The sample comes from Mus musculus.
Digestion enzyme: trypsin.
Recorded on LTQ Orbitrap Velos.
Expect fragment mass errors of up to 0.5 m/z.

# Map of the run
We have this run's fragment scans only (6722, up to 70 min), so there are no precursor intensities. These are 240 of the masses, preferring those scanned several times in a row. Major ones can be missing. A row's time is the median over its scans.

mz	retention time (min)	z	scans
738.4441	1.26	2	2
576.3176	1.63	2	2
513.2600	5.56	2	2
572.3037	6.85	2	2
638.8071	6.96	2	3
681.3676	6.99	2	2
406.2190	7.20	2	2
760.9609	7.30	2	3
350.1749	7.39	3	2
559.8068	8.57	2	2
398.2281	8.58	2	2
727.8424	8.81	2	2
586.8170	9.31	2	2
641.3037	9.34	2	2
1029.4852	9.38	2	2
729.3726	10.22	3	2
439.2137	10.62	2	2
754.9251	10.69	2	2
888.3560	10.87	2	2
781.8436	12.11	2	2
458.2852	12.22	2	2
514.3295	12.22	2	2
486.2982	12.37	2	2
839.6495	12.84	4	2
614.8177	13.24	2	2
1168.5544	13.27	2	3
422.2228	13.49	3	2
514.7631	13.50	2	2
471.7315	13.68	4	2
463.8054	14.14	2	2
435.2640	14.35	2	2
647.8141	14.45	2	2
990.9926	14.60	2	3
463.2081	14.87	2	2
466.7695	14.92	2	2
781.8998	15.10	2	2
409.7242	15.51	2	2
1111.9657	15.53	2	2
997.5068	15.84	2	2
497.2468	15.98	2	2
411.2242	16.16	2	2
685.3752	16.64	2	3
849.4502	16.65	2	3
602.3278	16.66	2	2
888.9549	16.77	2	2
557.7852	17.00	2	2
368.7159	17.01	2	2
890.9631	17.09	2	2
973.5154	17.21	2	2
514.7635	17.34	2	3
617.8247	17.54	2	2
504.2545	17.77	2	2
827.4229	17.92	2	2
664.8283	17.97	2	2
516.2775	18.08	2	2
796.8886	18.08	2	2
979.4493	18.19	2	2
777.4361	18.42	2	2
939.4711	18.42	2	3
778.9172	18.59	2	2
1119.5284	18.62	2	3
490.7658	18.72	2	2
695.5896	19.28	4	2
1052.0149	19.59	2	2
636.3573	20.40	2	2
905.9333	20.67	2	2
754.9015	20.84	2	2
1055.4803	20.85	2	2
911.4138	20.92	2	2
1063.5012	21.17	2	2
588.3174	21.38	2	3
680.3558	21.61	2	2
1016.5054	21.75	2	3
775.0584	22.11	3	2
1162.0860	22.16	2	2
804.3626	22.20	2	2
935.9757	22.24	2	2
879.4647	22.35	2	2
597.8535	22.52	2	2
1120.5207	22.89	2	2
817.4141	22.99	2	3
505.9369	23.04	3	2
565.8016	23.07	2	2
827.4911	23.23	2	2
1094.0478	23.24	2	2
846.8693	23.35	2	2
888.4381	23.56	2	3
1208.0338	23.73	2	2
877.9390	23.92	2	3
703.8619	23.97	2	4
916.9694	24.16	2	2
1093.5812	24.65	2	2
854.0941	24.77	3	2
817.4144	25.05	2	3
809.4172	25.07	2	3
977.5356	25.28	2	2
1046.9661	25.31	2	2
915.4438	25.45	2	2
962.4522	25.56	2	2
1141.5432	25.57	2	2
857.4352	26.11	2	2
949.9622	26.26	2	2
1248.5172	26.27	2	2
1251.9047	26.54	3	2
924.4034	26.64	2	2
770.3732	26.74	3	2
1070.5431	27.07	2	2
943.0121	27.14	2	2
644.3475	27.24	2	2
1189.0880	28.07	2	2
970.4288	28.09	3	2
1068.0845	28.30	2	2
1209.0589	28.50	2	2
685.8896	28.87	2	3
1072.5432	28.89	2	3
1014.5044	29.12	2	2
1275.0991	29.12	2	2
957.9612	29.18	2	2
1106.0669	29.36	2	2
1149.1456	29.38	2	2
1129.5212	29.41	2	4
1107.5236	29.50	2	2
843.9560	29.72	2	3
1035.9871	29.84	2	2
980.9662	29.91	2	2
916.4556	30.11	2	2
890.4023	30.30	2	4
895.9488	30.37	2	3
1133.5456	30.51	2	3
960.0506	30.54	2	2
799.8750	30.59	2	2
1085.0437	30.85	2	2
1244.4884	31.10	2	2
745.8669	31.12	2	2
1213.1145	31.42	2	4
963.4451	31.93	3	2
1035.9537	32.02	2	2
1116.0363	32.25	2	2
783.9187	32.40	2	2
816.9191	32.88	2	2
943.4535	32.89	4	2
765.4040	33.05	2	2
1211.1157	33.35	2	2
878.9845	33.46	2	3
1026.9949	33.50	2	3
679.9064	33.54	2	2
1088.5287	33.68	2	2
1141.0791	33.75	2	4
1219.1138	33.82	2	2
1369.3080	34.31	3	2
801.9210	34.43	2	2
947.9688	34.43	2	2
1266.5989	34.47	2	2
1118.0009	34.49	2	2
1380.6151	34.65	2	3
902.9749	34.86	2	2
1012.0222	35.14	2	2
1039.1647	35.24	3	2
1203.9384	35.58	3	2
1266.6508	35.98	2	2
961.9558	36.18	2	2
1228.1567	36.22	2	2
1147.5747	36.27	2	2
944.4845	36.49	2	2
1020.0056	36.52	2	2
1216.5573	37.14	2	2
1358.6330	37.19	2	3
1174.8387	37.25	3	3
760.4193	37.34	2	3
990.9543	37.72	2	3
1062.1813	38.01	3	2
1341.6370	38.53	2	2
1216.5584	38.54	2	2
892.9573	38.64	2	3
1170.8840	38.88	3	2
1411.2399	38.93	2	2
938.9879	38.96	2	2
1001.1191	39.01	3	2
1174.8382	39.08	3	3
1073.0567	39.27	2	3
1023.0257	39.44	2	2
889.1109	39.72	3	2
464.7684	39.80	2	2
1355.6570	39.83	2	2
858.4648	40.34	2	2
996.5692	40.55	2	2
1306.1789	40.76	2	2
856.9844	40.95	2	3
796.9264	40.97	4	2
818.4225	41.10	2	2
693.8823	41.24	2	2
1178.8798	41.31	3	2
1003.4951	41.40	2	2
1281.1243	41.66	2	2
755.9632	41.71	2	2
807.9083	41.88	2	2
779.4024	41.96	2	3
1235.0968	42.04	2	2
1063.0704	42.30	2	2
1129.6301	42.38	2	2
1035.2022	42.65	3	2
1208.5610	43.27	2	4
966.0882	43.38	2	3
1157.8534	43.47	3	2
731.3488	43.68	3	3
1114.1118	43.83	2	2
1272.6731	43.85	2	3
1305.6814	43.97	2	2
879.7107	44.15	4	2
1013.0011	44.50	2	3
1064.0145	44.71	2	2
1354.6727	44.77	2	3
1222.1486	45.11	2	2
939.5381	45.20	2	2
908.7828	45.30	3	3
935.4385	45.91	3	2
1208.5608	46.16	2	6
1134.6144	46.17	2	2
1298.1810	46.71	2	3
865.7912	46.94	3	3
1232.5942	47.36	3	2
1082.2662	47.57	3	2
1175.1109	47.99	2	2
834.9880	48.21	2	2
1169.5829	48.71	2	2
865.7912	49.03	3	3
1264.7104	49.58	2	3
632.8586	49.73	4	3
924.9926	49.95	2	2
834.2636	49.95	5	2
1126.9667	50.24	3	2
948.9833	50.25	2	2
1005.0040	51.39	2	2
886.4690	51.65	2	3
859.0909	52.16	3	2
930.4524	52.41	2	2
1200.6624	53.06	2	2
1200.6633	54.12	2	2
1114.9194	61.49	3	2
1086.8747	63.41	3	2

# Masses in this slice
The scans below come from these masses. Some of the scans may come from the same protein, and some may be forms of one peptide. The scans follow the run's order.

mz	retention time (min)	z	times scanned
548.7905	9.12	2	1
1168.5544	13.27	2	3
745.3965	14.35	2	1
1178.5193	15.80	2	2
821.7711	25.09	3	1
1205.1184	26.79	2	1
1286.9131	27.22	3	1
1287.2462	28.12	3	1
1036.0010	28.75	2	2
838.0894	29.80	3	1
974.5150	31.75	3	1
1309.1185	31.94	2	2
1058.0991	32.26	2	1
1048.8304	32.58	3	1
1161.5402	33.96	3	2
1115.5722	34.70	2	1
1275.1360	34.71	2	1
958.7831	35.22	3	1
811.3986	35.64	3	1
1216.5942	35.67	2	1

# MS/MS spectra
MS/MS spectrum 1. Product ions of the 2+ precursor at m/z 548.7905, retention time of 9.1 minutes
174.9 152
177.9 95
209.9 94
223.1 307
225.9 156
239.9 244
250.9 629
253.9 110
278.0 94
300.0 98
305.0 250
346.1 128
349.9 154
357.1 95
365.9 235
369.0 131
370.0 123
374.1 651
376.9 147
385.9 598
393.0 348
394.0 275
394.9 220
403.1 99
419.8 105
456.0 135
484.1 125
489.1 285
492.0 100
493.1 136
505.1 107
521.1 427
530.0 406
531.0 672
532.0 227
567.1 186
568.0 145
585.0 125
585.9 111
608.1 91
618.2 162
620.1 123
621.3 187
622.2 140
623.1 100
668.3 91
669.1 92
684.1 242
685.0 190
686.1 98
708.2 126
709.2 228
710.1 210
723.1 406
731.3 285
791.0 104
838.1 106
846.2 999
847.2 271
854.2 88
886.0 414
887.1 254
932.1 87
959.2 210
Top candidate: HLDIEDKAR
Est. probability: 99%
Source protein: Coiled-coil-helix-coiled-coil-helix domain containing 3 (Chchd3, D3Z0L4)
Peaks accounted for:
174.9 152 y1
177.9 95 unknown
209.9 94 unknown
223.1 307 a2
225.9 156 unknown
239.9 244 unknown
250.9 629 b2
253.9 110 unknown
278.0 94 unknown
300.0 98 unknown
305.0 250 unknown
346.1 128 unknown
349.9 154 unknown
357.1 95 y3-NH3 or y6-H2O 2+
365.9 235 b3
369.0 131 unknown
370.0 123 unknown
374.1 651 y3
376.9 147 unknown
385.9 598 unknown
393.0 348 unknown
394.0 275 unknown
394.9 220 unknown
403.1 99 unknown
419.8 105 unknown
456.0 135 unknown
484.1 125 unknown
489.1 285 y4
492.0 100 unknown
493.1 136 unknown
505.1 107 unknown
521.1 427 unknown
530.0 406 unknown
531.0 672 unknown
532.0 227 unknown
567.1 186 unknown
568.0 145 unknown
585.0 125 unknown
585.9 111 unknown
608.1 91 b5
618.2 162 y5
620.1 123 unknown
621.3 187 unknown
622.2 140 unknown
623.1 100 unknown
668.3 91 unknown
669.1 92 unknown
684.1 242 unknown
685.0 190 unknown
686.1 98 unknown
708.2 126 unknown
709.2 228 unknown
710.1 210 unknown
723.1 406 b6
731.3 285 y6
791.0 104 unknown
838.1 106 unknown
846.2 999 y7
847.2 271 y7 isotope
854.2 88 unknown
886.0 414 unknown
887.1 254 unknown
932.1 87 unknown
959.2 210 y8

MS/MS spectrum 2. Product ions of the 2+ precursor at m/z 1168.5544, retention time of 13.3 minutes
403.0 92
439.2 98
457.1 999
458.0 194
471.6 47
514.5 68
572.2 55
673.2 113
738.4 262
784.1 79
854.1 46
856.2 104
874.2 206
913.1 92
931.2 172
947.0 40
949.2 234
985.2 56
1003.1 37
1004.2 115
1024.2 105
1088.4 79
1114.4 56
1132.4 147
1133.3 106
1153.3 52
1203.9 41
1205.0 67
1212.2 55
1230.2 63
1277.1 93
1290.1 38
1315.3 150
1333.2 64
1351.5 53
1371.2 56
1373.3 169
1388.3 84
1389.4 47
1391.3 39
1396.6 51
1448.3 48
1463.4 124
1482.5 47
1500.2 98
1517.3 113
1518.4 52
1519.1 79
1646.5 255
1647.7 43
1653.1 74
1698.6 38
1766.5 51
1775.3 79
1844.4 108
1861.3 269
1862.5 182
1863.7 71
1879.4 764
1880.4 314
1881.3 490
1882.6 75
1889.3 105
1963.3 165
Top candidate: NLGFGGGSEEKKEEGGTSDPAAAK
Est. probability: 90%
Source protein: Complexin-4 (Cplx4, Q80WM3)
Peaks accounted for:
403.0 92 unknown
439.2 98 y5-H2O
457.1 999 y5
458.0 194 y5 isotope
471.6 47 unknown
514.5 68 unknown
572.2 55 y6
673.2 113 b8-NH3
738.4 262 unknown
784.1 79 unknown
854.1 46 unknown
856.2 104 y10-H2O
874.2 206 y10
913.1 92 unknown
931.2 172 b10-NH3
947.0 40 unknown
949.2 234 unknown
985.2 56 y11-H2O
1003.1 37 y11
1004.2 115 unknown
1024.2 105 b21 2+
1088.4 79 unknown
1114.4 56 y12-H2O
1132.4 147 y12
1133.3 106 y12 isotope
1153.3 52 unknown
1203.9 41 unknown
1205.0 67 unknown
1212.2 55 unknown
1230.2 63 unknown
1277.1 93 unknown
1290.1 38 unknown
1315.3 150 b13-H2O
1333.2 64 unknown
1351.5 53 unknown
1371.2 56 unknown
1373.3 169 unknown
1388.3 84 y14
1389.4 47 y14 isotope
1391.3 39 unknown
1396.6 51 unknown
1448.3 48 unknown
1463.4 124 unknown
1482.5 47 unknown
1500.2 98 unknown
1517.3 113 y15
1518.4 52 y15 isotope
1519.1 79 unknown
1646.5 255 y16
1647.7 43 y16 isotope
1653.1 74 unknown
1698.6 38 unknown
1766.5 51 unknown
1775.3 79 unknown
1844.4 108 unknown
1861.3 269 unknown
1862.5 182 unknown
1863.7 71 unknown
1879.4 764 b19
1880.4 314 b19 isotope
1881.3 490 unknown
1882.6 75 unknown
1889.3 105 unknown
1963.3 165 unknown

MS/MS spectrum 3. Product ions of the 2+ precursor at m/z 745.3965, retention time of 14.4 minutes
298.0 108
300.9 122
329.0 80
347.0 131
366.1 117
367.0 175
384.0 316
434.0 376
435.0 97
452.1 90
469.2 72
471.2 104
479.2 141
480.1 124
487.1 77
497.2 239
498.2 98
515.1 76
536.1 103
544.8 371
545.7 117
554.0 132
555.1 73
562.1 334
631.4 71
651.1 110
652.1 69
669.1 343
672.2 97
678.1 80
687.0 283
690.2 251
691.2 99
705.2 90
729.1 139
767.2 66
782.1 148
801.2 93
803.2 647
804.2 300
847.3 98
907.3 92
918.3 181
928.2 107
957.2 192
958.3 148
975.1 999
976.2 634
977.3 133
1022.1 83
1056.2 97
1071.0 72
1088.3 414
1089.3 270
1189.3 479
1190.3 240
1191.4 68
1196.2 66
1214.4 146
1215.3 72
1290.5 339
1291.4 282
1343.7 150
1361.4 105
Top candidate: AQTTLGDLKQSAEK
Est. probability: 99%
Source protein: Complexin-3 (Cplx3, Q8R1B5)
Peaks accounted for:
298.0 108 unknown
300.9 122 b3
329.0 80 y3-H2O
347.0 131 y3
366.1 117 unknown
367.0 175 unknown
384.0 316 b4-H2O
434.0 376 y4
435.0 97 y4 isotope
452.1 90 unknown
469.2 72 unknown
471.2 104 unknown
479.2 141 unknown
480.1 124 unknown
487.1 77 a5
497.2 239 b5-H2O
498.2 98 unknown
515.1 76 b5
536.1 103 unknown
544.8 371 y10 2+
545.7 117 unknown
554.0 132 b6-H2O
555.1 73 unknown
562.1 334 y5
631.4 71 unknown
651.1 110 unknown
652.1 69 unknown
669.1 343 b7-H2O
672.2 97 y6-H2O or b13 2+
678.1 80 unknown
687.0 283 b7
690.2 251 y6
691.2 99 y6 isotope
705.2 90 unknown
729.1 139 unknown
767.2 66 unknown
782.1 148 b8-H2O
801.2 93 unknown
803.2 647 y7
804.2 300 y7 isotope
847.3 98 unknown
907.3 92 unknown
918.3 181 y8
928.2 107 b9
957.2 192 unknown
958.3 148 unknown
975.1 999 y9
976.2 634 y9 isotope
977.3 133 unknown
1022.1 83 unknown
1056.2 97 b10
1071.0 72 unknown
1088.3 414 y10
1089.3 270 y10 isotope
1189.3 479 y11
1190.3 240 y11 isotope
1191.4 68 unknown
1196.2 66 unknown
1214.4 146 b12
1215.3 72 b12 isotope
1290.5 339 y12
1291.4 282 y12 isotope
1343.7 150 unknown
1361.4 105 unknown

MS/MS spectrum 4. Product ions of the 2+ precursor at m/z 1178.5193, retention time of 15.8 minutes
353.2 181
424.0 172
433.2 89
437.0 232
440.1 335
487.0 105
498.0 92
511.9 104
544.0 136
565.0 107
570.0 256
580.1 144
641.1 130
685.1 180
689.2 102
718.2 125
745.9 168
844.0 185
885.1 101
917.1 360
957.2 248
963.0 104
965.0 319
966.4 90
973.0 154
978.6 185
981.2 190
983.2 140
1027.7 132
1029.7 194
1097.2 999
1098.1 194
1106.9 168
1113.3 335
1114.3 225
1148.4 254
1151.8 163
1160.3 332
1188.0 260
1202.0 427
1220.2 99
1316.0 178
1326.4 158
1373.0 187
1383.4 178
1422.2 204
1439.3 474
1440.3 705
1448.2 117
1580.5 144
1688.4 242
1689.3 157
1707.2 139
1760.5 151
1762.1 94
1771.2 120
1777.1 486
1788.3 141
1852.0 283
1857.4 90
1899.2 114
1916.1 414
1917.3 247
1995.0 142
Top candidate: (ac)-ADGDSGSERGGGGGGGGGPGGFQPAPR
Est. probability: 90%
Source protein: Transcriptional regulator protein Pur-beta (Purb, O35295)
Peaks accounted for:
353.2 181 unknown
424.0 172 unknown
433.2 89 unknown
437.0 232 unknown
440.1 335 y4
487.0 105 unknown
498.0 92 unknown
511.9 104 unknown
544.0 136 unknown
565.0 107 unknown
570.0 256 unknown
580.1 144 unknown
641.1 130 unknown
685.1 180 unknown
689.2 102 unknown
718.2 125 unknown
745.9 168 unknown
844.0 185 unknown
885.1 101 unknown
917.1 360 b9
957.2 248 b10-NH3
963.0 104 unknown
965.0 319 y10-H2O
966.4 90 unknown
973.0 154 unknown
978.6 185 unknown
981.2 190 unknown
983.2 140 y10
1027.7 132 unknown
1029.7 194 unknown
1097.2 999 y12
1098.1 194 y12 isotope
1106.9 168 unknown
1113.3 335 unknown
1114.3 225 unknown
1148.4 254 unknown
1151.8 163 unknown
1160.3 332 unknown
1188.0 260 unknown
1202.0 427 b14
1220.2 99 unknown
1316.0 178 b16
1326.4 158 unknown
1373.0 187 b17
1383.4 178 unknown
1422.2 204 unknown
1439.3 474 y18
1440.3 705 unknown
1448.2 117 unknown
1580.5 144 unknown
1688.4 242 unknown
1689.3 157 unknown
1707.2 139 unknown
1760.5 151 a22
1762.1 94 unknown
1771.2 120 unknown
1777.1 486 unknown
1788.3 141 b22
1852.0 283 unknown
1857.4 90 unknown
1899.2 114 unknown
1916.1 414 unknown
1917.3 247 unknown
1995.0 142 unknown

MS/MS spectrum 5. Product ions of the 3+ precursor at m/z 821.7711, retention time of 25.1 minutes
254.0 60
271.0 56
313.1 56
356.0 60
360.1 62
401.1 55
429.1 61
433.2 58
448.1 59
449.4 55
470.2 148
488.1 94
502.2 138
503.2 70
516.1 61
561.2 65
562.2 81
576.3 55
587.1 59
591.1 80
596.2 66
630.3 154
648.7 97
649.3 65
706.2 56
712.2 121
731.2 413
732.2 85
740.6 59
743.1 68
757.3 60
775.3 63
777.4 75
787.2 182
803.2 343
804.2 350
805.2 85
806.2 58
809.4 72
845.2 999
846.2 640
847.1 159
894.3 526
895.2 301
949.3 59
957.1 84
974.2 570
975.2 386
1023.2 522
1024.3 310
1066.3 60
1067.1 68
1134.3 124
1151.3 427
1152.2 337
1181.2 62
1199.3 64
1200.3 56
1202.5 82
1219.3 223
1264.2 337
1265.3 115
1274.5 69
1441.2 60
Top candidate: KANRPYDEPKLQEYTQTILR
Est. probability: 99%
Source protein: Calretinin (Calb2, Q08331)
Peaks accounted for:
254.0 60 unknown
271.0 56 y2-NH3
313.1 56 unknown
356.0 60 unknown
360.1 62 unknown
401.1 55 y3
429.1 61 unknown
433.2 58 unknown
448.1 59 unknown
449.4 55 unknown
470.2 148 b4
488.1 94 b8 2+
502.2 138 y4
503.2 70 unknown
516.1 61 unknown
561.2 65 unknown
562.2 81 unknown
576.3 55 y9 2+
587.1 59 unknown
591.1 80 b10-H2O 2+
596.2 66 unknown
630.3 154 y5
648.7 97 unknown
649.3 65 unknown
706.2 56 unknown
712.2 121 unknown
731.2 413 y6
732.2 85 y6 isotope
740.6 59 unknown
743.1 68 unknown
757.3 60 unknown
775.3 63 unknown
777.4 75 unknown
787.2 182 unknown
803.2 343 unknown
804.2 350 unknown
805.2 85 unknown
806.2 58 unknown
809.4 72 unknown
845.2 999 b7
846.2 640 b7 isotope
847.1 159 unknown
894.3 526 y7
895.2 301 y7 isotope
949.3 59 unknown
957.1 84 b8-NH3
974.2 570 b8
975.2 386 b8 isotope
1023.2 522 y8
1024.3 310 y8 isotope
1066.3 60 y17-H2O 2+
1067.1 68 unknown
1134.3 124 y9-NH3
1151.3 427 y9
1152.2 337 y9 isotope
1181.2 62 unknown
1199.3 64 b10
1200.3 56 b10 isotope
1202.5 82 unknown
1219.3 223 unknown
1264.2 337 y10
1265.3 115 y10 isotope
1274.5 69 unknown
1441.2 60 unknown

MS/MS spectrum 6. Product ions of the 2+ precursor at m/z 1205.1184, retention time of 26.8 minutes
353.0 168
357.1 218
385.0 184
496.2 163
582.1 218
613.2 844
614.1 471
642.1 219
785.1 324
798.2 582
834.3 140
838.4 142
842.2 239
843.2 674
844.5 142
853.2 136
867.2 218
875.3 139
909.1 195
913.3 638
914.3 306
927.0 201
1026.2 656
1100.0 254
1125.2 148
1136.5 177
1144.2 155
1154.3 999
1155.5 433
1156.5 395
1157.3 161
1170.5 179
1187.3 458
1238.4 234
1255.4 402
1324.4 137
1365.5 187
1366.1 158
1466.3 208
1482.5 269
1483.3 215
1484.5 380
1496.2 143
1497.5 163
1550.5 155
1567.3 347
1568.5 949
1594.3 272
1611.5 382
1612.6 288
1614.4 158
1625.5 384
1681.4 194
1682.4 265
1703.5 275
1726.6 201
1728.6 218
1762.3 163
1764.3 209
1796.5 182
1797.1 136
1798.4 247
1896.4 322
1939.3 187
Top candidate: LPKNETDESQIQLAGGDVELPR
Est. probability: 99%
Source protein: Complexin-3 (Cplx3, Q8R1B5)
Peaks accounted for:
353.0 168 unknown
357.1 218 unknown
385.0 184 y3
496.2 163 y4-H2O
582.1 218 b5
613.2 844 y5
614.1 471 unknown
642.1 219 unknown
785.1 324 y7
798.2 582 b7
834.3 140 unknown
838.4 142 unknown
842.2 239 y8
843.2 674 unknown
844.5 142 unknown
853.2 136 unknown
867.2 218 unknown
875.3 139 unknown
909.1 195 b8-H2O
913.3 638 y9
914.3 306 y9 isotope
927.0 201 b8
1026.2 656 y10
1100.0 254 y20 2+
1125.2 148 b10-NH3
1136.5 177 unknown
1144.2 155 unknown
1154.3 999 y11
1155.5 433 y11 isotope
1156.5 395 unknown
1157.3 161 unknown
1170.5 179 unknown
1187.3 458 unknown
1238.4 234 b11-NH3
1255.4 402 b11
1324.4 137 unknown
1365.5 187 b12-H2O
1366.1 158 unknown
1466.3 208 unknown
1482.5 269 y14
1483.3 215 y14 isotope
1484.5 380 unknown
1496.2 143 unknown
1497.5 163 unknown
1550.5 155 b14-NH3
1567.3 347 unknown
1568.5 949 unknown
1594.3 272 unknown
1611.5 382 y15
1612.6 288 y15 isotope
1614.4 158 unknown
1625.5 384 unknown
1681.4 194 b16
1682.4 265 unknown
1703.5 275 unknown
1726.6 201 y16
1728.6 218 unknown
1762.3 163 unknown
1764.3 209 unknown
1796.5 182 b17
1797.1 136 unknown
1798.4 247 unknown
1896.4 322 unknown
1939.3 187 unknown

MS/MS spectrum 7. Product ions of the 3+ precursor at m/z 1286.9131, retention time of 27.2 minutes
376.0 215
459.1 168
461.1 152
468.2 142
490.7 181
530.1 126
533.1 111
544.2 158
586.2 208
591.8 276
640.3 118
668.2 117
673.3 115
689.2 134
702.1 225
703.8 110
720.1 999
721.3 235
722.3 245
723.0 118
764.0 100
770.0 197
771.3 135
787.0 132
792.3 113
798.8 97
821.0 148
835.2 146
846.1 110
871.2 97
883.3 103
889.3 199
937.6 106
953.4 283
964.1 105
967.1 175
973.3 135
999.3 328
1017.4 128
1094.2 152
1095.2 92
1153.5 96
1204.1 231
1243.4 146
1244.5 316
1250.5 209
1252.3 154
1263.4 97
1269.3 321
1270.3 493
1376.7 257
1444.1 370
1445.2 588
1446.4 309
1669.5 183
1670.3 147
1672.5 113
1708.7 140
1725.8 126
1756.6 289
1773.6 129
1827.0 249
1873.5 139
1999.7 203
Top candidate: MSLEFATGDSTQPNGGLSHTGTPKPPGVQMDQPC(cam)C(cam)R
Est. probability: 90%
Source protein: Endophilin-A1 (Sh3gl2, Q62420)
Peaks accounted for:
376.0 215 unknown
459.1 168 unknown
461.1 152 b4
468.2 142 unknown
490.7 181 unknown
530.1 126 unknown
533.1 111 unknown
544.2 158 unknown
586.2 208 unknown
591.8 276 y4
640.3 118 unknown
668.2 117 unknown
673.3 115 unknown
689.2 134 y18 3+
702.1 225 y5-H2O
703.8 110 unknown
720.1 999 y5
721.3 235 y5 isotope
722.3 245 unknown
723.0 118 unknown
764.0 100 unknown
770.0 197 unknown
771.3 135 unknown
787.0 132 y13 2+
792.3 113 unknown
798.8 97 unknown
821.0 148 unknown
835.2 146 y6
846.1 110 unknown
871.2 97 unknown
883.3 103 unknown
889.3 199 unknown
937.6 106 unknown
953.4 283 unknown
964.1 105 unknown
967.1 175 unknown
973.3 135 unknown
999.3 328 unknown
1017.4 128 unknown
1094.2 152 y8
1095.2 92 y8 isotope
1153.5 96 unknown
1204.1 231 unknown
1243.4 146 y35 3+
1244.5 316 unknown
1250.5 209 y10 or b12-H2O
1252.3 154 unknown
1263.4 97 unknown
1269.3 321 unknown
1270.3 493 unknown
1376.7 257 unknown
1444.1 370 unknown
1445.2 588 y27-H2O 2+
1446.4 309 unknown
1669.5 183 y14
1670.3 147 y14 isotope
1672.5 113 unknown
1708.7 140 unknown
1725.8 126 unknown
1756.6 289 unknown
1773.6 129 unknown
1827.0 249 unknown
1873.5 139 unknown
1999.7 203 unknown

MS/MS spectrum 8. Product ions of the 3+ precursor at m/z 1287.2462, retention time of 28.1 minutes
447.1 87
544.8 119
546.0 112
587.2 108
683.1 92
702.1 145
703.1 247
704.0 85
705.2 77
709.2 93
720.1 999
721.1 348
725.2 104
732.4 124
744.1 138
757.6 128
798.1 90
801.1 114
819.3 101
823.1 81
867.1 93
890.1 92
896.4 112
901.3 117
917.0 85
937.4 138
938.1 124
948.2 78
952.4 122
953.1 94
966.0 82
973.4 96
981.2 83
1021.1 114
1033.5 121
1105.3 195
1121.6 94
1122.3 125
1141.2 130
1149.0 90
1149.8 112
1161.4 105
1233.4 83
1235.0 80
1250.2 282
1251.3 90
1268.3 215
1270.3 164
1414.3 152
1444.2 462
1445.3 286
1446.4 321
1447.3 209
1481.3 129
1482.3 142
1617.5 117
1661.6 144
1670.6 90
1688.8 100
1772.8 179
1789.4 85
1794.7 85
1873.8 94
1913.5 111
Top candidate: MSLEFATGDSTQPNGGLSHTGTPKPPGVQMDQPC(cam)C(cam)R at M+1
Est. probability: 35%
Runners-up: MSLEFATGDSTQPN(deam)GGLSHTGTPKPPGVQMDQPC(cam)C(cam)R, probability 10%
Source protein: Endophilin-A1 (Sh3gl2, Q62420), if the peptide is right
Peaks accounted for, assuming the first:
447.1 87 unknown
544.8 119 unknown
546.0 112 unknown
587.2 108 unknown
683.1 92 unknown
702.1 145 y5-H2O
703.1 247 y5-NH3
704.0 85 y5-NH3 isotope
705.2 77 unknown
709.2 93 unknown
720.1 999 y5
721.1 348 y5 isotope
725.2 104 unknown
732.4 124 unknown
744.1 138 unknown
757.6 128 unknown
798.1 90 unknown
801.1 114 unknown
819.3 101 b8-H2O
823.1 81 unknown
867.1 93 unknown
890.1 92 unknown
896.4 112 unknown
901.3 117 unknown
917.0 85 unknown
937.4 138 unknown
938.1 124 unknown
948.2 78 y7-H2O
952.4 122 b9
953.1 94 unknown
966.0 82 b19 2+ or y7
973.4 96 unknown
981.2 83 unknown
1021.1 114 unknown
1033.5 121 y18 2+
1105.3 195 unknown
1121.6 94 unknown
1122.3 125 b11-H2O or b33 3+
1141.2 130 unknown
1149.0 90 unknown
1149.8 112 unknown
1161.4 105 unknown
1233.4 83 y10-NH3
1235.0 80 unknown
1250.2 282 y10
1251.3 90 y10 isotope
1268.3 215 b12
1270.3 164 unknown
1414.3 152 unknown
1444.2 462 y12
1445.3 286 y12 isotope
1446.4 321 unknown
1447.3 209 unknown
1481.3 129 unknown
1482.3 142 unknown
1617.5 117 unknown
1661.6 144 unknown
1670.6 90 unknown
1688.8 100 unknown
1772.8 179 unknown
1789.4 85 unknown
1794.7 85 unknown
1873.8 94 unknown
1913.5 111 unknown

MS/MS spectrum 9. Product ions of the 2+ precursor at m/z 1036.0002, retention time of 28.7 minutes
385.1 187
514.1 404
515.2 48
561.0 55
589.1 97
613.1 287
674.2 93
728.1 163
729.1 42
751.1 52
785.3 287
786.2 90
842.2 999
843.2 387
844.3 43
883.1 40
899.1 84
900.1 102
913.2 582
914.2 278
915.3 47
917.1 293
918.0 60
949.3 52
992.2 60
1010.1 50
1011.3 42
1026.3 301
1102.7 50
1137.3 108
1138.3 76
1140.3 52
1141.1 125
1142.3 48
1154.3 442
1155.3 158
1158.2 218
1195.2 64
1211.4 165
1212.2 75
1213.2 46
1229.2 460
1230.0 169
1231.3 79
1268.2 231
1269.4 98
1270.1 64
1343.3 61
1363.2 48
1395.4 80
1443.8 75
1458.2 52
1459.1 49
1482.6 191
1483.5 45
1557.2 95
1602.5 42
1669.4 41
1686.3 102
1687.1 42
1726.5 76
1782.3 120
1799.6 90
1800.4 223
Relative to scan 6, the neutral mass is about 338.24 Da lighter. Shared peaks include scan 6's y5, y7, y8, y9, y10, y11, y14 and y16. Shifted by that mass: that scan's b8 to 589.1 (b5 here), b11 to 917.1 (b8 here), b16 to 1343.3 (b13 here), b17 to 1458.2 (b14 here).
Top candidate: NETDESQIQLAGGDVELPR
Est. probability: 99%
Source protein: Complexin-3 (Cplx3, Q8R1B5)
Peaks accounted for:
385.1 187 y3
514.1 404 y4
515.2 48 y4 isotope
561.0 55 a5
589.1 97 b5
613.1 287 y5
674.2 93 unknown
728.1 163 y6
729.1 42 y6 isotope
751.1 52 unknown
785.3 287 y7
786.2 90 y7 isotope
842.2 999 y8
843.2 387 y8 isotope
844.3 43 unknown
883.1 40 unknown
899.1 84 b8-H2O
900.1 102 b8-NH3
913.2 582 y9
914.2 278 y9 isotope
915.3 47 unknown
917.1 293 b8
918.0 60 b8 isotope
949.3 52 unknown
992.2 60 unknown
1010.1 50 unknown
1011.3 42 unknown
1026.3 301 y10
1102.7 50 unknown
1137.3 108 y11-NH3
1138.3 76 y11-NH3 isotope
1140.3 52 b10-H2O
1141.1 125 b10-NH3
1142.3 48 b10-NH3 isotope
1154.3 442 y11
1155.3 158 y11 isotope
1158.2 218 b10
1195.2 64 unknown
1211.4 165 b11-H2O
1212.2 75 unknown
1213.2 46 unknown
1229.2 460 b11
1230.0 169 b11 isotope
1231.3 79 unknown
1268.2 231 b12-H2O
1269.4 98 unknown
1270.1 64 unknown
1343.3 61 b13
1363.2 48 unknown
1395.4 80 y13
1443.8 75 unknown
1458.2 52 b14
1459.1 49 b14 isotope
1482.6 191 y14
1483.5 45 y14 isotope
1557.2 95 unknown
1602.5 42 unknown
1669.4 41 b16-NH3
1686.3 102 unknown
1687.1 42 unknown
1726.5 76 y16
1782.3 120 unknown
1799.6 90 b17
1800.4 223 unknown

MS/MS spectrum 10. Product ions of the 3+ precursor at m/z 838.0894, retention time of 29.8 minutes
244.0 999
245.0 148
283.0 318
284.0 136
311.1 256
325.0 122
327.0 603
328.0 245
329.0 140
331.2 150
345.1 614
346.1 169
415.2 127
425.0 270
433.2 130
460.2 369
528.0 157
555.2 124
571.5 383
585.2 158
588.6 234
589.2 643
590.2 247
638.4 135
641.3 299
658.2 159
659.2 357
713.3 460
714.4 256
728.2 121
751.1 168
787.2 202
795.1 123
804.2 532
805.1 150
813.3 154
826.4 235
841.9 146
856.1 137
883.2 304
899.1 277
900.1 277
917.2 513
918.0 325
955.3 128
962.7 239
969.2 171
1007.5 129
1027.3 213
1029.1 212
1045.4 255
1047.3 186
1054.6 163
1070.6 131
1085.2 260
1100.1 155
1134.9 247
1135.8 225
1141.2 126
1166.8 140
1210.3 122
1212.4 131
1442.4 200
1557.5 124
Against scan 9, this peptide measures about 441.26 Da heavier. Shared peaks include scan 9's b5 and b8. Moved by the same mass: scan 9's y3 to 826.4 (y7 here), y4 to 955.3 (y8 here), y5 to 1054.6 (y9 here).
Top candidate: NETDESQIQLAGGDVELPRELAK
Est. probability: 99%
Source protein: Complexin-3 (Cplx3, Q8R1B5)
Peaks accounted for:
244.0 999 b2
245.0 148 unknown
283.0 318 unknown
284.0 136 unknown
311.1 256 unknown
325.0 122 unknown
327.0 603 b3-H2O
328.0 245 unknown
329.0 140 unknown
331.2 150 y3
345.1 614 b3
346.1 169 unknown
415.2 127 unknown
425.0 270 unknown
433.2 130 unknown
460.2 369 y4
528.0 157 y9 2+
555.2 124 unknown
571.5 383 unknown
585.2 158 unknown
588.6 234 unknown
589.2 643 b5
590.2 247 b5 isotope
638.4 135 unknown
641.3 299 unknown
658.2 159 b6-H2O
659.2 357 b6-NH3
713.3 460 y6
714.4 256 y6 isotope
728.2 121 unknown
751.1 168 unknown
787.2 202 b7-NH3
795.1 123 unknown
804.2 532 b7
805.1 150 b7 isotope
813.3 154 unknown
826.4 235 y7
841.9 146 unknown
856.1 137 unknown
883.2 304 unknown
899.1 277 unknown
900.1 277 unknown
917.2 513 b8
918.0 325 unknown
955.3 128 y8
962.7 239 y18 2+
969.2 171 unknown
1007.5 129 unknown
1027.3 213 unknown
1029.1 212 unknown
1045.4 255 b9
1047.3 186 unknown
1054.6 163 y9
1070.6 131 unknown
1085.2 260 unknown
1100.1 155 unknown
1134.9 247 y21 2+
1135.8 225 unknown
1141.2 126 unknown
1166.8 140 unknown
1210.3 122 unknown
1212.4 131 unknown
1442.4 200 unknown
1557.5 124 b15

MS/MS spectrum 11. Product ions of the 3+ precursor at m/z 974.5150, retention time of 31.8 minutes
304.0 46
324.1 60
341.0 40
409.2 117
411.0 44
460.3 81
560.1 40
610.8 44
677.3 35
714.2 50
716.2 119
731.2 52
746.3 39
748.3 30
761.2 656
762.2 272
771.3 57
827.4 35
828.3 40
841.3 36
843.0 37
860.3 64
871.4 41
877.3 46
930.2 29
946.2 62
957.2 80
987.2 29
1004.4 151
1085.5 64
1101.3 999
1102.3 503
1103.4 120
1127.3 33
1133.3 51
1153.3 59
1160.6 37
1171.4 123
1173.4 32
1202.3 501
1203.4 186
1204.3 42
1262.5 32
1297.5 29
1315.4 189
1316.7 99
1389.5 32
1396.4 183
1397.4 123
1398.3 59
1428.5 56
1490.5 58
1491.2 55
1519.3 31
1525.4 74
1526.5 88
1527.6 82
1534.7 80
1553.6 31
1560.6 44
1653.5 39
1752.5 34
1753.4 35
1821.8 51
Top candidate: DGMQKRPGTLSPQPLLTPQDPAALSFR
Est. probability: 99%
Source protein: Purkinje cell protein 2 (Pcp2, P12660)
Peaks accounted for:
304.0 46 unknown
324.1 60 unknown
341.0 40 unknown
409.2 117 y3
411.0 44 unknown
460.3 81 unknown
560.1 40 b5
610.8 44 unknown
677.3 35 unknown
714.2 50 unknown
716.2 119 b6
731.2 52 unknown
746.3 39 unknown
748.3 30 unknown
761.2 656 y7
762.2 272 y7 isotope
771.3 57 unknown
827.4 35 y15 2+
828.3 40 unknown
841.3 36 unknown
843.0 37 unknown
860.3 64 b16 2+
871.4 41 unknown
877.3 46 unknown
930.2 29 unknown
946.2 62 unknown
957.2 80 unknown
987.2 29 y9-NH3
1004.4 151 y9
1085.5 64 unknown
1101.3 999 y10
1102.3 503 y10 isotope
1103.4 120 unknown
1127.3 33 unknown
1133.3 51 unknown
1153.3 59 b11-H2O
1160.6 37 unknown
1171.4 123 b11
1173.4 32 unknown
1202.3 501 y11
1203.4 186 y11 isotope
1204.3 42 unknown
1262.5 32 unknown
1297.5 29 y12-H2O
1315.4 189 y12
1316.7 99 unknown
1389.5 32 unknown
1396.4 183 b13
1397.4 123 b13 isotope
1398.3 59 unknown
1428.5 56 y13
1490.5 58 unknown
1491.2 55 unknown
1519.3 31 unknown
1525.4 74 y14
1526.5 88 y14 isotope
1527.6 82 unknown
1534.7 80 unknown
1553.6 31 unknown
1560.6 44 unknown
1653.5 39 y15
1752.5 34 unknown
1753.4 35 unknown
1821.8 51 unknown

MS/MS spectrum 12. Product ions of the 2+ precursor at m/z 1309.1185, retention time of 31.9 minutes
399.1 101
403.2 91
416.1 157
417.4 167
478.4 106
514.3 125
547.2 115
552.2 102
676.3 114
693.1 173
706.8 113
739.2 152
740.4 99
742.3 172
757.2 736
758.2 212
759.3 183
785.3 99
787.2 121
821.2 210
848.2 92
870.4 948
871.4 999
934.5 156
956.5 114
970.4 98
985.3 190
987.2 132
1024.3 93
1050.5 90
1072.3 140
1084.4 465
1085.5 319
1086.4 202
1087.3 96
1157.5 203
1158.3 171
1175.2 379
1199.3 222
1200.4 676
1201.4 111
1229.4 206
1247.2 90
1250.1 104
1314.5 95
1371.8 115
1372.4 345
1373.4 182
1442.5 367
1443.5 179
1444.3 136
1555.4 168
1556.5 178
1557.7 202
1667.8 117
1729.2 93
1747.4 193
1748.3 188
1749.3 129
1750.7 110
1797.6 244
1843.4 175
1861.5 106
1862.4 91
Top candidate: SEMDETQIQLAGDDVDLPEDLRK
Est. probability: 99%
Source protein: Complexin-4 (Cplx4, Q80WM3)
Peaks accounted for:
399.1 101 y3-NH3
403.2 91 unknown
416.1 157 y3
417.4 167 unknown
478.4 106 unknown
514.3 125 unknown
547.2 115 unknown
552.2 102 unknown
676.3 114 unknown
693.1 173 b6
706.8 113 unknown
739.2 152 y6-H2O
740.4 99 unknown
742.3 172 unknown
757.2 736 y6
758.2 212 y6 isotope
759.3 183 unknown
785.3 99 unknown
787.2 121 unknown
821.2 210 b7
848.2 92 unknown
870.4 948 y7
871.4 999 unknown
934.5 156 unknown
956.5 114 unknown
970.4 98 unknown
985.3 190 y8
987.2 132 unknown
1024.3 93 unknown
1050.5 90 unknown
1072.3 140 unknown
1084.4 465 y9
1085.5 319 y9 isotope
1086.4 202 unknown
1087.3 96 unknown
1157.5 203 b10-H2O
1158.3 171 unknown
1175.2 379 b10
1199.3 222 y10
1200.4 676 unknown
1201.4 111 unknown
1229.4 206 b11-NH3
1247.2 90 unknown
1250.1 104 unknown
1314.5 95 y11
1371.8 115 unknown
1372.4 345 unknown
1373.4 182 unknown
1442.5 367 y13
1443.5 179 y13 isotope
1444.3 136 unknown
1555.4 168 y14
1556.5 178 y14 isotope
1557.7 202 unknown
1667.8 117 unknown
1729.2 93 unknown
1747.4 193 b16
1748.3 188 b16 isotope
1749.3 129 unknown
1750.7 110 unknown
1797.6 244 unknown
1843.4 175 unknown
1861.5 106 unknown
1862.4 91 unknown

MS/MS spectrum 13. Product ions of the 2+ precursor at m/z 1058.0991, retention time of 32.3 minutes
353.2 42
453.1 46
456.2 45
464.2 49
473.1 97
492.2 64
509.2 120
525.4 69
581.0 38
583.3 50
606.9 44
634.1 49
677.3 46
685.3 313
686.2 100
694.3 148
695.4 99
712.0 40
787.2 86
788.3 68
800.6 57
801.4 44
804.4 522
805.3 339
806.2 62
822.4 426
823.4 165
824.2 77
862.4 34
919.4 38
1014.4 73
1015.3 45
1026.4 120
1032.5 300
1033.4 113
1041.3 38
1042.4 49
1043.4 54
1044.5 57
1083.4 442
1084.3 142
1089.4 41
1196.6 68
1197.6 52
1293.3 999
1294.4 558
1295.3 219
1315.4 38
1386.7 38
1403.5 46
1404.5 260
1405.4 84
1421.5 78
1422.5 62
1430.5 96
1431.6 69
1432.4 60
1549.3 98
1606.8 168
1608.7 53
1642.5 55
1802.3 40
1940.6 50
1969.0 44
Top candidate: LGPLQGKQPIGPEDVLGLQR
Est. probability: 99%
Source protein: Protein unc-119 homolog A (Unc119, Q9Z2R6)
Peaks accounted for:
353.2 42 a4
453.1 46 unknown
456.2 45 y4-NH3
464.2 49 unknown
473.1 97 y4
492.2 64 b5-NH3
509.2 120 b5
525.4 69 unknown
581.0 38 unknown
583.3 50 unknown
606.9 44 unknown
634.1 49 unknown
677.3 46 b7-NH3
685.3 313 y6
686.2 100 y6 isotope
694.3 148 b7
695.4 99 unknown
712.0 40 unknown
787.2 86 unknown
788.3 68 unknown
800.6 57 unknown
801.4 44 unknown
804.4 522 b8-H2O
805.3 339 b8-H2O isotope
806.2 62 unknown
822.4 426 b8
823.4 165 b8 isotope
824.2 77 unknown
862.4 34 unknown
919.4 38 b9
1014.4 73 b10-H2O
1015.3 45 b10-H2O isotope
1026.4 120 y9
1032.5 300 b10
1033.4 113 b10 isotope
1041.3 38 unknown
1042.4 49 unknown
1043.4 54 unknown
1044.5 57 unknown
1083.4 442 y10
1084.3 142 y10 isotope
1089.4 41 b11
1196.6 68 y11
1197.6 52 y11 isotope
1293.3 999 y12
1294.4 558 y12 isotope
1295.3 219 unknown
1315.4 38 unknown
1386.7 38 unknown
1403.5 46 unknown
1404.5 260 y13-NH3
1405.4 84 y13-NH3 isotope
1421.5 78 y13
1422.5 62 y13 isotope
1430.5 96 b14
1431.6 69 b14 isotope
1432.4 60 unknown
1549.3 98 unknown
1606.8 168 y15
1608.7 53 unknown
1642.5 55 unknown
1802.3 40 unknown
1940.6 50 unknown
1969.0 44 unknown

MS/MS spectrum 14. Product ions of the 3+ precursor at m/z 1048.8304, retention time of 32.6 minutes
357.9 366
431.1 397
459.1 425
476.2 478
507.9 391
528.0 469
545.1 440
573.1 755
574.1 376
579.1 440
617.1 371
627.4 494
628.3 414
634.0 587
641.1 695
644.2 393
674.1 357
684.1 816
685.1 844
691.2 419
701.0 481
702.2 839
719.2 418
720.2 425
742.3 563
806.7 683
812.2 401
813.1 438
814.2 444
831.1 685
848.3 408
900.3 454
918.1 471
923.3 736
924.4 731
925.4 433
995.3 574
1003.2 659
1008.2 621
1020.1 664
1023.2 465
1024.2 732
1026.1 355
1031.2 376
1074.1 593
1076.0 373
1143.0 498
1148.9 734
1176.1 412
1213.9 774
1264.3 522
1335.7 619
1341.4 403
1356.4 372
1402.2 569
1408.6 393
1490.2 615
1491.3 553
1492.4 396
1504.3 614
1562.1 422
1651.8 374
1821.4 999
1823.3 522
Top candidate: TLNFNEEGDAEEAMVDNWRPAQPLKNR
Est. probability: 90%
Source protein: Carbonic anhydrase 2 (Ca2, P00920)
Peaks accounted for:
357.9 366 unknown
431.1 397 unknown
459.1 425 unknown
476.2 478 b4
507.9 391 unknown
528.0 469 unknown
545.1 440 unknown
573.1 755 unknown
574.1 376 unknown
579.1 440 unknown
617.1 371 unknown
627.4 494 y5
628.3 414 unknown
634.0 587 unknown
641.1 695 unknown
644.2 393 unknown
674.1 357 unknown
684.1 816 unknown
685.1 844 unknown
691.2 419 unknown
701.0 481 unknown
702.2 839 unknown
719.2 418 b6
720.2 425 unknown
742.3 563 unknown
806.7 683 unknown
812.2 401 unknown
813.1 438 unknown
814.2 444 unknown
831.1 685 unknown
848.3 408 b7
900.3 454 unknown
918.1 471 unknown
923.3 736 unknown
924.4 731 unknown
925.4 433 unknown
995.3 574 unknown
1003.2 659 unknown
1008.2 621 unknown
1020.1 664 unknown
1023.2 465 unknown
1024.2 732 unknown
1026.1 355 unknown
1031.2 376 unknown
1074.1 593 unknown
1076.0 373 unknown
1143.0 498 unknown
1148.9 734 y20 2+
1176.1 412 unknown
1213.9 774 y21 2+
1264.3 522 unknown
1335.7 619 unknown
1341.4 403 unknown
1356.4 372 unknown
1402.2 569 unknown
1408.6 393 y24 2+
1490.2 615 unknown
1491.3 553 unknown
1492.4 396 unknown
1504.3 614 unknown
1562.1 422 unknown
1651.8 374 unknown
1821.4 999 unknown
1823.3 522 unknown

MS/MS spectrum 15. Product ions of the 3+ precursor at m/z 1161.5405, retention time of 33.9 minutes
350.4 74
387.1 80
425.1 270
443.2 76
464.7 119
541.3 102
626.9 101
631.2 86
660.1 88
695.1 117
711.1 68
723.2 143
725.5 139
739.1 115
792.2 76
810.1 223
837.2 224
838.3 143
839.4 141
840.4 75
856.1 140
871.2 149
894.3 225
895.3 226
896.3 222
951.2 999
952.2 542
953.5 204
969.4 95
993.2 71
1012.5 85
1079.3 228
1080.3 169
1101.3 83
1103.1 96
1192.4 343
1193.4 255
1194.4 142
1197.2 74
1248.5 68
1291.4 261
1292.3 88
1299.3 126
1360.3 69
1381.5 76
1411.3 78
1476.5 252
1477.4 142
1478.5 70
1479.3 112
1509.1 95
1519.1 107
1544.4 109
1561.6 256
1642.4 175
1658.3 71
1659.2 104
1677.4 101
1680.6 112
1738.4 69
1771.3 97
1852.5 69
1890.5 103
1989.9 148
Top candidate: SIVNN(deam)GHSFNVEFDDSQDNAVLKGGPLSDSYR
Est. probability: 70%
Runners-up: SIVN(deam)NGHSFNVEFDDSQDNAVLKGGPLSDSYR, probability 10%
The fragments leave the site open.
Source protein: Carbonic anhydrase 2 (Ca2, P00920), if the peptide is right
Peaks accounted for, assuming the first:
350.4 74 unknown
387.1 80 unknown
425.1 270 y3
443.2 76 unknown
464.7 119 unknown
541.3 102 unknown
626.9 101 unknown
631.2 86 unknown
660.1 88 unknown
695.1 117 a7
711.1 68 unknown
723.2 143 b7
725.5 139 unknown
739.1 115 unknown
792.2 76 b8-H2O
810.1 223 b8
837.2 224 y7
838.3 143 y7 isotope
839.4 141 unknown
840.4 75 unknown
856.1 140 unknown
871.2 149 unknown
894.3 225 y8
895.3 226 y17-NH3 2+ or y17-H2O 2+
896.3 222 unknown
951.2 999 y9
952.2 542 y9 isotope
953.5 204 unknown
969.4 95 unknown
993.2 71 unknown
1012.5 85 unknown
1079.3 228 y10
1080.3 169 y10 isotope
1101.3 83 unknown
1103.1 96 unknown
1192.4 343 y11
1193.4 255 y11 isotope
1194.4 142 unknown
1197.2 74 y22-H2O 2+
1248.5 68 unknown
1291.4 261 unknown
1292.3 88 unknown
1299.3 126 b12
1360.3 69 unknown
1381.5 76 unknown
1411.3 78 unknown
1476.5 252 y14
1477.4 142 unknown
1478.5 70 unknown
1479.3 112 unknown
1509.1 95 unknown
1519.1 107 unknown
1544.4 109 b14-NH3
1561.6 256 b14
1642.4 175 unknown
1658.3 71 unknown
1659.2 104 unknown
1677.4 101 unknown
1680.6 112 unknown
1738.4 69 unknown
1771.3 97 unknown
1852.5 69 unknown
1890.5 103 unknown
1989.9 148 unknown

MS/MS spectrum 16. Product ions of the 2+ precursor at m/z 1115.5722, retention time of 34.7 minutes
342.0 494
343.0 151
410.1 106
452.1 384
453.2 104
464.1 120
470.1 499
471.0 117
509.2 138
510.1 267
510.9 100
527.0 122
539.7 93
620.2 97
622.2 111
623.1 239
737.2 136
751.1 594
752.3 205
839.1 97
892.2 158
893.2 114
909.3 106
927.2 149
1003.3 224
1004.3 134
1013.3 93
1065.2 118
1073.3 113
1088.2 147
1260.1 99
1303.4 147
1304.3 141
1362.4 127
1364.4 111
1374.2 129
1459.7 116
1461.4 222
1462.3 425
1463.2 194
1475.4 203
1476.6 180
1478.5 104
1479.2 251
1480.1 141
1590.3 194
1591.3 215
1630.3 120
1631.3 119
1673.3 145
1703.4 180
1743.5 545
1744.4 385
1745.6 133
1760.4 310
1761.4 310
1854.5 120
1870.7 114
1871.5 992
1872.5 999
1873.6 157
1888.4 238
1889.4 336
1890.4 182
Top candidate: QSPVDIDTATAQHDPALQPLL
Est. probability: 90%
Source protein: Carbonic anhydrase 2 (Ca2, P00920)
Peaks accounted for:
342.0 494 y3
343.0 151 unknown
410.1 106 unknown
452.1 384 y4-H2O
453.2 104 y4-H2O isotope
464.1 120 unknown
470.1 499 y4
471.0 117 y4 isotope
509.2 138 b5-H2O
510.1 267 b5-NH3
510.9 100 b5-NH3 isotope
527.0 122 b5
539.7 93 unknown
620.2 97 unknown
622.2 111 b6-H2O
623.1 239 b6-NH3
737.2 136 b7-H2O
751.1 594 y7
752.3 205 y7 isotope
839.1 97 b8-NH3
892.2 158 unknown
893.2 114 unknown
909.3 106 unknown
927.2 149 b9
1003.3 224 y9
1004.3 134 y9 isotope
1013.3 93 unknown
1065.2 118 unknown
1073.3 113 unknown
1088.2 147 unknown
1260.1 99 unknown
1303.4 147 y12
1304.3 141 y12 isotope
1362.4 127 unknown
1364.4 111 b13
1374.2 129 y13
1459.7 116 unknown
1461.4 222 b14-H2O
1462.3 425 b14-NH3
1463.2 194 b14-NH3 isotope
1475.4 203 y14
1476.6 180 unknown
1478.5 104 unknown
1479.2 251 b14
1480.1 141 b14 isotope
1590.3 194 unknown
1591.3 215 unknown
1630.3 120 unknown
1631.3 119 unknown
1673.3 145 unknown
1703.4 180 unknown
1743.5 545 b17-NH3
1744.4 385 b17-NH3 isotope
1745.6 133 unknown
1760.4 310 b17
1761.4 310 b17 isotope
1854.5 120 unknown
1870.7 114 b18-H2O
1871.5 992 unknown
1872.5 999 unknown
1873.6 157 unknown
1888.4 238 unknown
1889.4 336 unknown
1890.4 182 unknown

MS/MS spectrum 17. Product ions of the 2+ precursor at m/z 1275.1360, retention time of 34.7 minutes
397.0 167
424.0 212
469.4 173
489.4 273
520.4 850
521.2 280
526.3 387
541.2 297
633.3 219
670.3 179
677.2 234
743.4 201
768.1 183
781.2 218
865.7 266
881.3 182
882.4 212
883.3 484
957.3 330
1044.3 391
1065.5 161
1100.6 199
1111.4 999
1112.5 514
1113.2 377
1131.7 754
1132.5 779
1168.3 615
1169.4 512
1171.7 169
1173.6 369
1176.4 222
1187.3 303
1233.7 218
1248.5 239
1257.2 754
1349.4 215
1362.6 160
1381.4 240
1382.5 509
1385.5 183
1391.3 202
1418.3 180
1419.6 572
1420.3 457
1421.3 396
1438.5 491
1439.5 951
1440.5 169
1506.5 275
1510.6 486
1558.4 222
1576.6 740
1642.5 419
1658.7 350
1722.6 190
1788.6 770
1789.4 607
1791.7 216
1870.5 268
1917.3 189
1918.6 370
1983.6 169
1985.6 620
Top candidate: TMSAQIEGGVHGLHSYTFLPFTR
Est. probability: 90%
Source protein: IMP dehydrogenase (Impdh1, F6XXH9)
Peaks accounted for:
397.0 167 unknown
424.0 212 unknown
469.4 173 unknown
489.4 273 unknown
520.4 850 unknown
521.2 280 unknown
526.3 387 unknown
541.2 297 unknown
633.3 219 y5
670.3 179 unknown
677.2 234 unknown
743.4 201 b7-H2O
768.1 183 unknown
781.2 218 unknown
865.7 266 unknown
881.3 182 y7
882.4 212 unknown
883.3 484 unknown
957.3 330 b10-NH3
1044.3 391 y8
1065.5 161 unknown
1100.6 199 unknown
1111.4 999 b11
1112.5 514 b11 isotope
1113.2 377 unknown
1131.7 754 y9
1132.5 779 unknown
1168.3 615 b12
1169.4 512 b12 isotope
1171.7 169 unknown
1173.6 369 unknown
1176.4 222 unknown
1187.3 303 unknown
1233.7 218 unknown
1248.5 239 unknown
1257.2 754 unknown
1349.4 215 unknown
1362.6 160 unknown
1381.4 240 y11
1382.5 509 unknown
1385.5 183 unknown
1391.3 202 unknown
1418.3 180 b14
1419.6 572 unknown
1420.3 457 unknown
1421.3 396 unknown
1438.5 491 y12
1439.5 951 unknown
1440.5 169 unknown
1506.5 275 unknown
1510.6 486 unknown
1558.4 222 unknown
1576.6 740 unknown
1642.5 419 unknown
1658.7 350 unknown
1722.6 190 unknown
1788.6 770 y16
1789.4 607 y16 isotope
1791.7 216 unknown
1870.5 268 unknown
1917.3 189 unknown
1918.6 370 unknown
1983.6 169 unknown
1985.6 620 unknown

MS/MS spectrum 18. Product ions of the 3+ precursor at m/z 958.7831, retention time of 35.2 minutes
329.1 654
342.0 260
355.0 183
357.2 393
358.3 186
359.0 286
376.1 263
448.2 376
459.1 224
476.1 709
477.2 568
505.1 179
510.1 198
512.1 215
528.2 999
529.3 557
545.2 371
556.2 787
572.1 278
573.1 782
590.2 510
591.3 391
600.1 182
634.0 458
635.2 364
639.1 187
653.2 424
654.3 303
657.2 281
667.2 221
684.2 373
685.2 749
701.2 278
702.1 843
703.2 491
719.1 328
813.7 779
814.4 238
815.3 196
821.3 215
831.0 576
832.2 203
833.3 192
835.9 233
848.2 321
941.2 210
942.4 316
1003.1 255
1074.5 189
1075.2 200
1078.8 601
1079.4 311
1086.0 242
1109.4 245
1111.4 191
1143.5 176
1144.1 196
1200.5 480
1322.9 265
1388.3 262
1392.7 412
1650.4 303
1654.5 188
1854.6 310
Against scan 14, the neutral mass is about 270.14 Da lighter. The peaks in common include scan 14's b4, b6 and b7. Moved by the same mass, divided by the ion's charge: that scan's y5 to 357.2 (y3 here), y21 2+ to 1078.8 (y19 2+ here).
Top candidate: TLNFNEEGDAEEAMVDNWRPAQPLK
Est. probability: 99%
Source protein: Carbonic anhydrase 2 (Ca2, P00920)
Peaks accounted for:
329.1 654 b3
342.0 260 unknown
355.0 183 unknown
357.2 393 y3
358.3 186 unknown
359.0 286 unknown
376.1 263 unknown
448.2 376 unknown
459.1 224 b4-NH3
476.1 709 b4
477.2 568 unknown
505.1 179 unknown
510.1 198 unknown
512.1 215 unknown
528.2 999 unknown
529.3 557 unknown
545.2 371 unknown
556.2 787 y5
572.1 278 b5-H2O
573.1 782 b5-NH3
590.2 510 b5
591.3 391 unknown
600.1 182 unknown
634.0 458 unknown
635.2 364 unknown
639.1 187 unknown
653.2 424 y6
654.3 303 unknown
657.2 281 y17 3+
667.2 221 unknown
684.2 373 unknown
685.2 749 unknown
701.2 278 b6-H2O
702.1 843 unknown
703.2 491 unknown
719.1 328 b6
813.7 779 unknown
814.4 238 unknown
815.3 196 unknown
821.3 215 unknown
831.0 576 unknown
832.2 203 unknown
833.3 192 unknown
835.9 233 unknown
848.2 321 b7
941.2 210 unknown
942.4 316 unknown
1003.1 255 unknown
1074.5 189 unknown
1075.2 200 unknown
1078.8 601 y19 2+
1079.4 311 unknown
1086.0 242 unknown
1109.4 245 y9
1111.4 191 b19 2+
1143.5 176 y20 2+
1144.1 196 unknown
1200.5 480 y21 2+
1322.9 265 unknown
1388.3 262 unknown
1392.7 412 unknown
1650.4 303 unknown
1654.5 188 unknown
1854.6 310 unknown

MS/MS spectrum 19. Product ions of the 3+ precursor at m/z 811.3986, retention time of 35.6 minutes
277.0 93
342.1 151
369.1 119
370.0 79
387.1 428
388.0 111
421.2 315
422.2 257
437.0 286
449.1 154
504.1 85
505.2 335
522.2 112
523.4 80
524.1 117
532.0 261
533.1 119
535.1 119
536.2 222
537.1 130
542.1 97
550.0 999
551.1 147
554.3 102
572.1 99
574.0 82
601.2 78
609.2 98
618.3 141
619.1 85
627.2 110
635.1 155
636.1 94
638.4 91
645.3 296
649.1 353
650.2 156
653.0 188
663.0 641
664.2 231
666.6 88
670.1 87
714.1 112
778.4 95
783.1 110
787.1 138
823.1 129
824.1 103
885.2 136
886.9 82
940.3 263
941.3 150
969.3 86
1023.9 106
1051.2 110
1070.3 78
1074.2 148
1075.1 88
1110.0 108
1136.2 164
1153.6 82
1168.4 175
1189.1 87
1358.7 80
Top candidate: ITGDYLC(cam)SPEENIYKIDFVR
Est. probability: 99%
Source protein: Protein unc-119 homolog A (Unc119, Q9Z2R6)
Peaks accounted for:
277.0 93 unknown
342.1 151 unknown
369.1 119 b4-H2O
370.0 79 unknown
387.1 428 b4
388.0 111 b4 isotope
421.2 315 y3
422.2 257 unknown
437.0 286 unknown
449.1 154 unknown
504.1 85 unknown
505.2 335 unknown
522.2 112 unknown
523.4 80 unknown
524.1 117 unknown
532.0 261 b5-H2O
533.1 119 b5-H2O isotope
535.1 119 unknown
536.2 222 y4
537.1 130 unknown
542.1 97 unknown
550.0 999 b5
551.1 147 b5 isotope
554.3 102 unknown
572.1 99 unknown
574.0 82 unknown
601.2 78 unknown
609.2 98 unknown
618.3 141 unknown
619.1 85 unknown
627.2 110 unknown
635.1 155 a6
636.1 94 unknown
638.4 91 unknown
645.3 296 unknown
649.1 353 y5
650.2 156 y5 isotope
653.0 188 unknown
663.0 641 b6
664.2 231 b6 isotope
666.6 88 unknown
670.1 87 unknown
714.1 112 unknown
778.4 95 unknown
783.1 110 unknown
787.1 138 unknown
823.1 129 b7
824.1 103 unknown
885.2 136 y14 2+
886.9 82 unknown
940.3 263 y7
941.3 150 y7 isotope
969.3 86 unknown
1023.9 106 unknown
1051.2 110 unknown
1070.3 78 unknown
1074.2 148 unknown
1075.1 88 unknown
1110.0 108 unknown
1136.2 164 b10
1153.6 82 unknown
1168.4 175 unknown
1189.1 87 unknown
1358.7 80 unknown

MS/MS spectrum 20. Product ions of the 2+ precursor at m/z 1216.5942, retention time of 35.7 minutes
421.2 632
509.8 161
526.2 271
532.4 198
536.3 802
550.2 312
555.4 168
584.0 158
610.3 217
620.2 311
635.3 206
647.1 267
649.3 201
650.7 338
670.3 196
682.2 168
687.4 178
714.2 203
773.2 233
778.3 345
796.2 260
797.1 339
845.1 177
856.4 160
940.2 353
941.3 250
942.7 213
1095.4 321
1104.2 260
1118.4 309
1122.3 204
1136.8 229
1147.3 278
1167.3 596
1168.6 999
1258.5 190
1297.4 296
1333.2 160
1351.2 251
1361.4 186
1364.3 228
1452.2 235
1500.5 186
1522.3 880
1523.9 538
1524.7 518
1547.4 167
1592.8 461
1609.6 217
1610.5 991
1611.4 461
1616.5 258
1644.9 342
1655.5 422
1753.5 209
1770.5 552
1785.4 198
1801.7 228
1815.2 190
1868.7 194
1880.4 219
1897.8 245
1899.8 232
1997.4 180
The same neutral mass as scan 19, in a different charge state and at about the same time. Shared peaks include that scan's b5, y3, y4, y5 and y7.
Top candidate: ITGDYLC(cam)SPEENIYKIDFVR
Est. probability: 99%
Source protein: Protein unc-119 homolog A (Unc119, Q9Z2R6)
Peaks accounted for:
421.2 632 y3
509.8 161 unknown
526.2 271 unknown
532.4 198 unknown
536.3 802 y4
550.2 312 b5
555.4 168 unknown
584.0 158 unknown
610.3 217 unknown
620.2 311 unknown
635.3 206 unknown
647.1 267 unknown
649.3 201 y5
650.7 338 unknown
670.3 196 unknown
682.2 168 unknown
687.4 178 unknown
714.2 203 unknown
773.2 233 unknown
778.3 345 unknown
796.2 260 unknown
797.1 339 unknown
845.1 177 unknown
856.4 160 unknown
940.2 353 y7
941.3 250 y7 isotope
942.7 213 unknown
1095.4 321 unknown
1104.2 260 unknown
1118.4 309 b10-H2O
1122.3 204 unknown
1136.8 229 unknown
1147.3 278 unknown
1167.3 596 y9
1168.6 999 unknown
1258.5 190 unknown
1297.4 296 unknown
1333.2 160 unknown
1351.2 251 unknown
1361.4 186 b12-H2O
1364.3 228 unknown
1452.2 235 unknown
1500.5 186 unknown
1522.3 880 y12
1523.9 538 unknown
1524.7 518 unknown
1547.4 167 unknown
1592.8 461 unknown
1609.6 217 y13
1610.5 991 unknown
1611.4 461 unknown
1616.5 258 unknown
1644.9 342 unknown
1655.5 422 b14
1753.5 209 unknown
1770.5 552 unknown
1785.4 198 unknown
1801.7 228 unknown
1815.2 190 unknown
1868.7 194 a16
1880.4 219 unknown
1897.8 245 unknown
1899.8 232 unknown
1997.4 180 unknown

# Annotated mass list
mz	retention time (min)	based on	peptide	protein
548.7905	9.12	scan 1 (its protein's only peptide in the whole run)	HLDIEDKAR	Chchd3 (rests on one peptide)
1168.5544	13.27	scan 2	NLGFGGGSEEKKEEGGTSDPAAAK	Cplx4
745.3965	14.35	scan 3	AQTTLGDLKQSAEK	Cplx3
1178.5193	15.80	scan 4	(ac)-ADGDSGSERGGGGGGGGGPGGFQPAPR	Purb
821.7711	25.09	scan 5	KANRPYDEPKLQEYTQTILR	Calb2
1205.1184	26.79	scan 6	LPKNETDESQIQLAGGDVELPR	Cplx3
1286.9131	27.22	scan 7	MSLEFATGDSTQPNGGLSHTGTPKPPGVQMDQPC(cam)C(cam)R	Sh3gl2
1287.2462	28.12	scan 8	MSLEFATGDSTQPNGGLSHTGTPKPPGVQMDQPC(cam)C(cam)R at M+1 (only a guess)	Sh3gl2, if the peptide is right
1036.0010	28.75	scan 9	NETDESQIQLAGGDVELPR	Cplx3
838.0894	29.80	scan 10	NETDESQIQLAGGDVELPRELAK	Cplx3
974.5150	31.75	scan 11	DGMQKRPGTLSPQPLLTPQDPAALSFR	Pcp2
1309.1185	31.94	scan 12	SEMDETQIQLAGDDVDLPEDLRK	Cplx4
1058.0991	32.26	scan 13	LGPLQGKQPIGPEDVLGLQR	Unc119
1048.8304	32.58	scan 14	TLNFNEEGDAEEAMVDNWRPAQPLKNR	Ca2
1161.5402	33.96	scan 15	SIVNN(deam)GHSFNVEFDDSQDNAVLKGGPLSDSYR (uncertain)	Ca2, if the peptide is right
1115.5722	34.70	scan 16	QSPVDIDTATAQHDPALQPLL	Ca2
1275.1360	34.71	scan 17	TMSAQIEGGVHGLHSYTFLPFTR	Impdh1
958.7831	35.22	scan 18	TLNFNEEGDAEEAMVDNWRPAQPLK	Ca2
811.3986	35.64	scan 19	ITGDYLC(cam)SPEENIYKIDFVR	Unc119
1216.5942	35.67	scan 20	ITGDYLC(cam)SPEENIYKIDFVR	Unc119

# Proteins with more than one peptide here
- Scans 2 and 12: 2 peptides of Complexin-4 (Cplx4, Q80WM3). These scans cover residues 15-38 and 86-108 of its 160 residues.
- Scans 3, 6, 9 and 10: 4 peptides of Complexin-3 (Cplx3, Q8R1B5). These scans cover residues 82-107 and 141-154 of its 158 residues.
- Scans 13, 19 and 20: 2 peptides of Protein unc-119 homolog A (Unc119, Q9Z2R6). These scans cover residues 51-90 of its 240 residues.
- Scans 14, 16 and 18: 3 peptides of Carbonic anhydrase 2 (Ca2, P00920). These scans cover residues 28-48 and 227-253 of its 260 residues. Scan 15 may belong here too.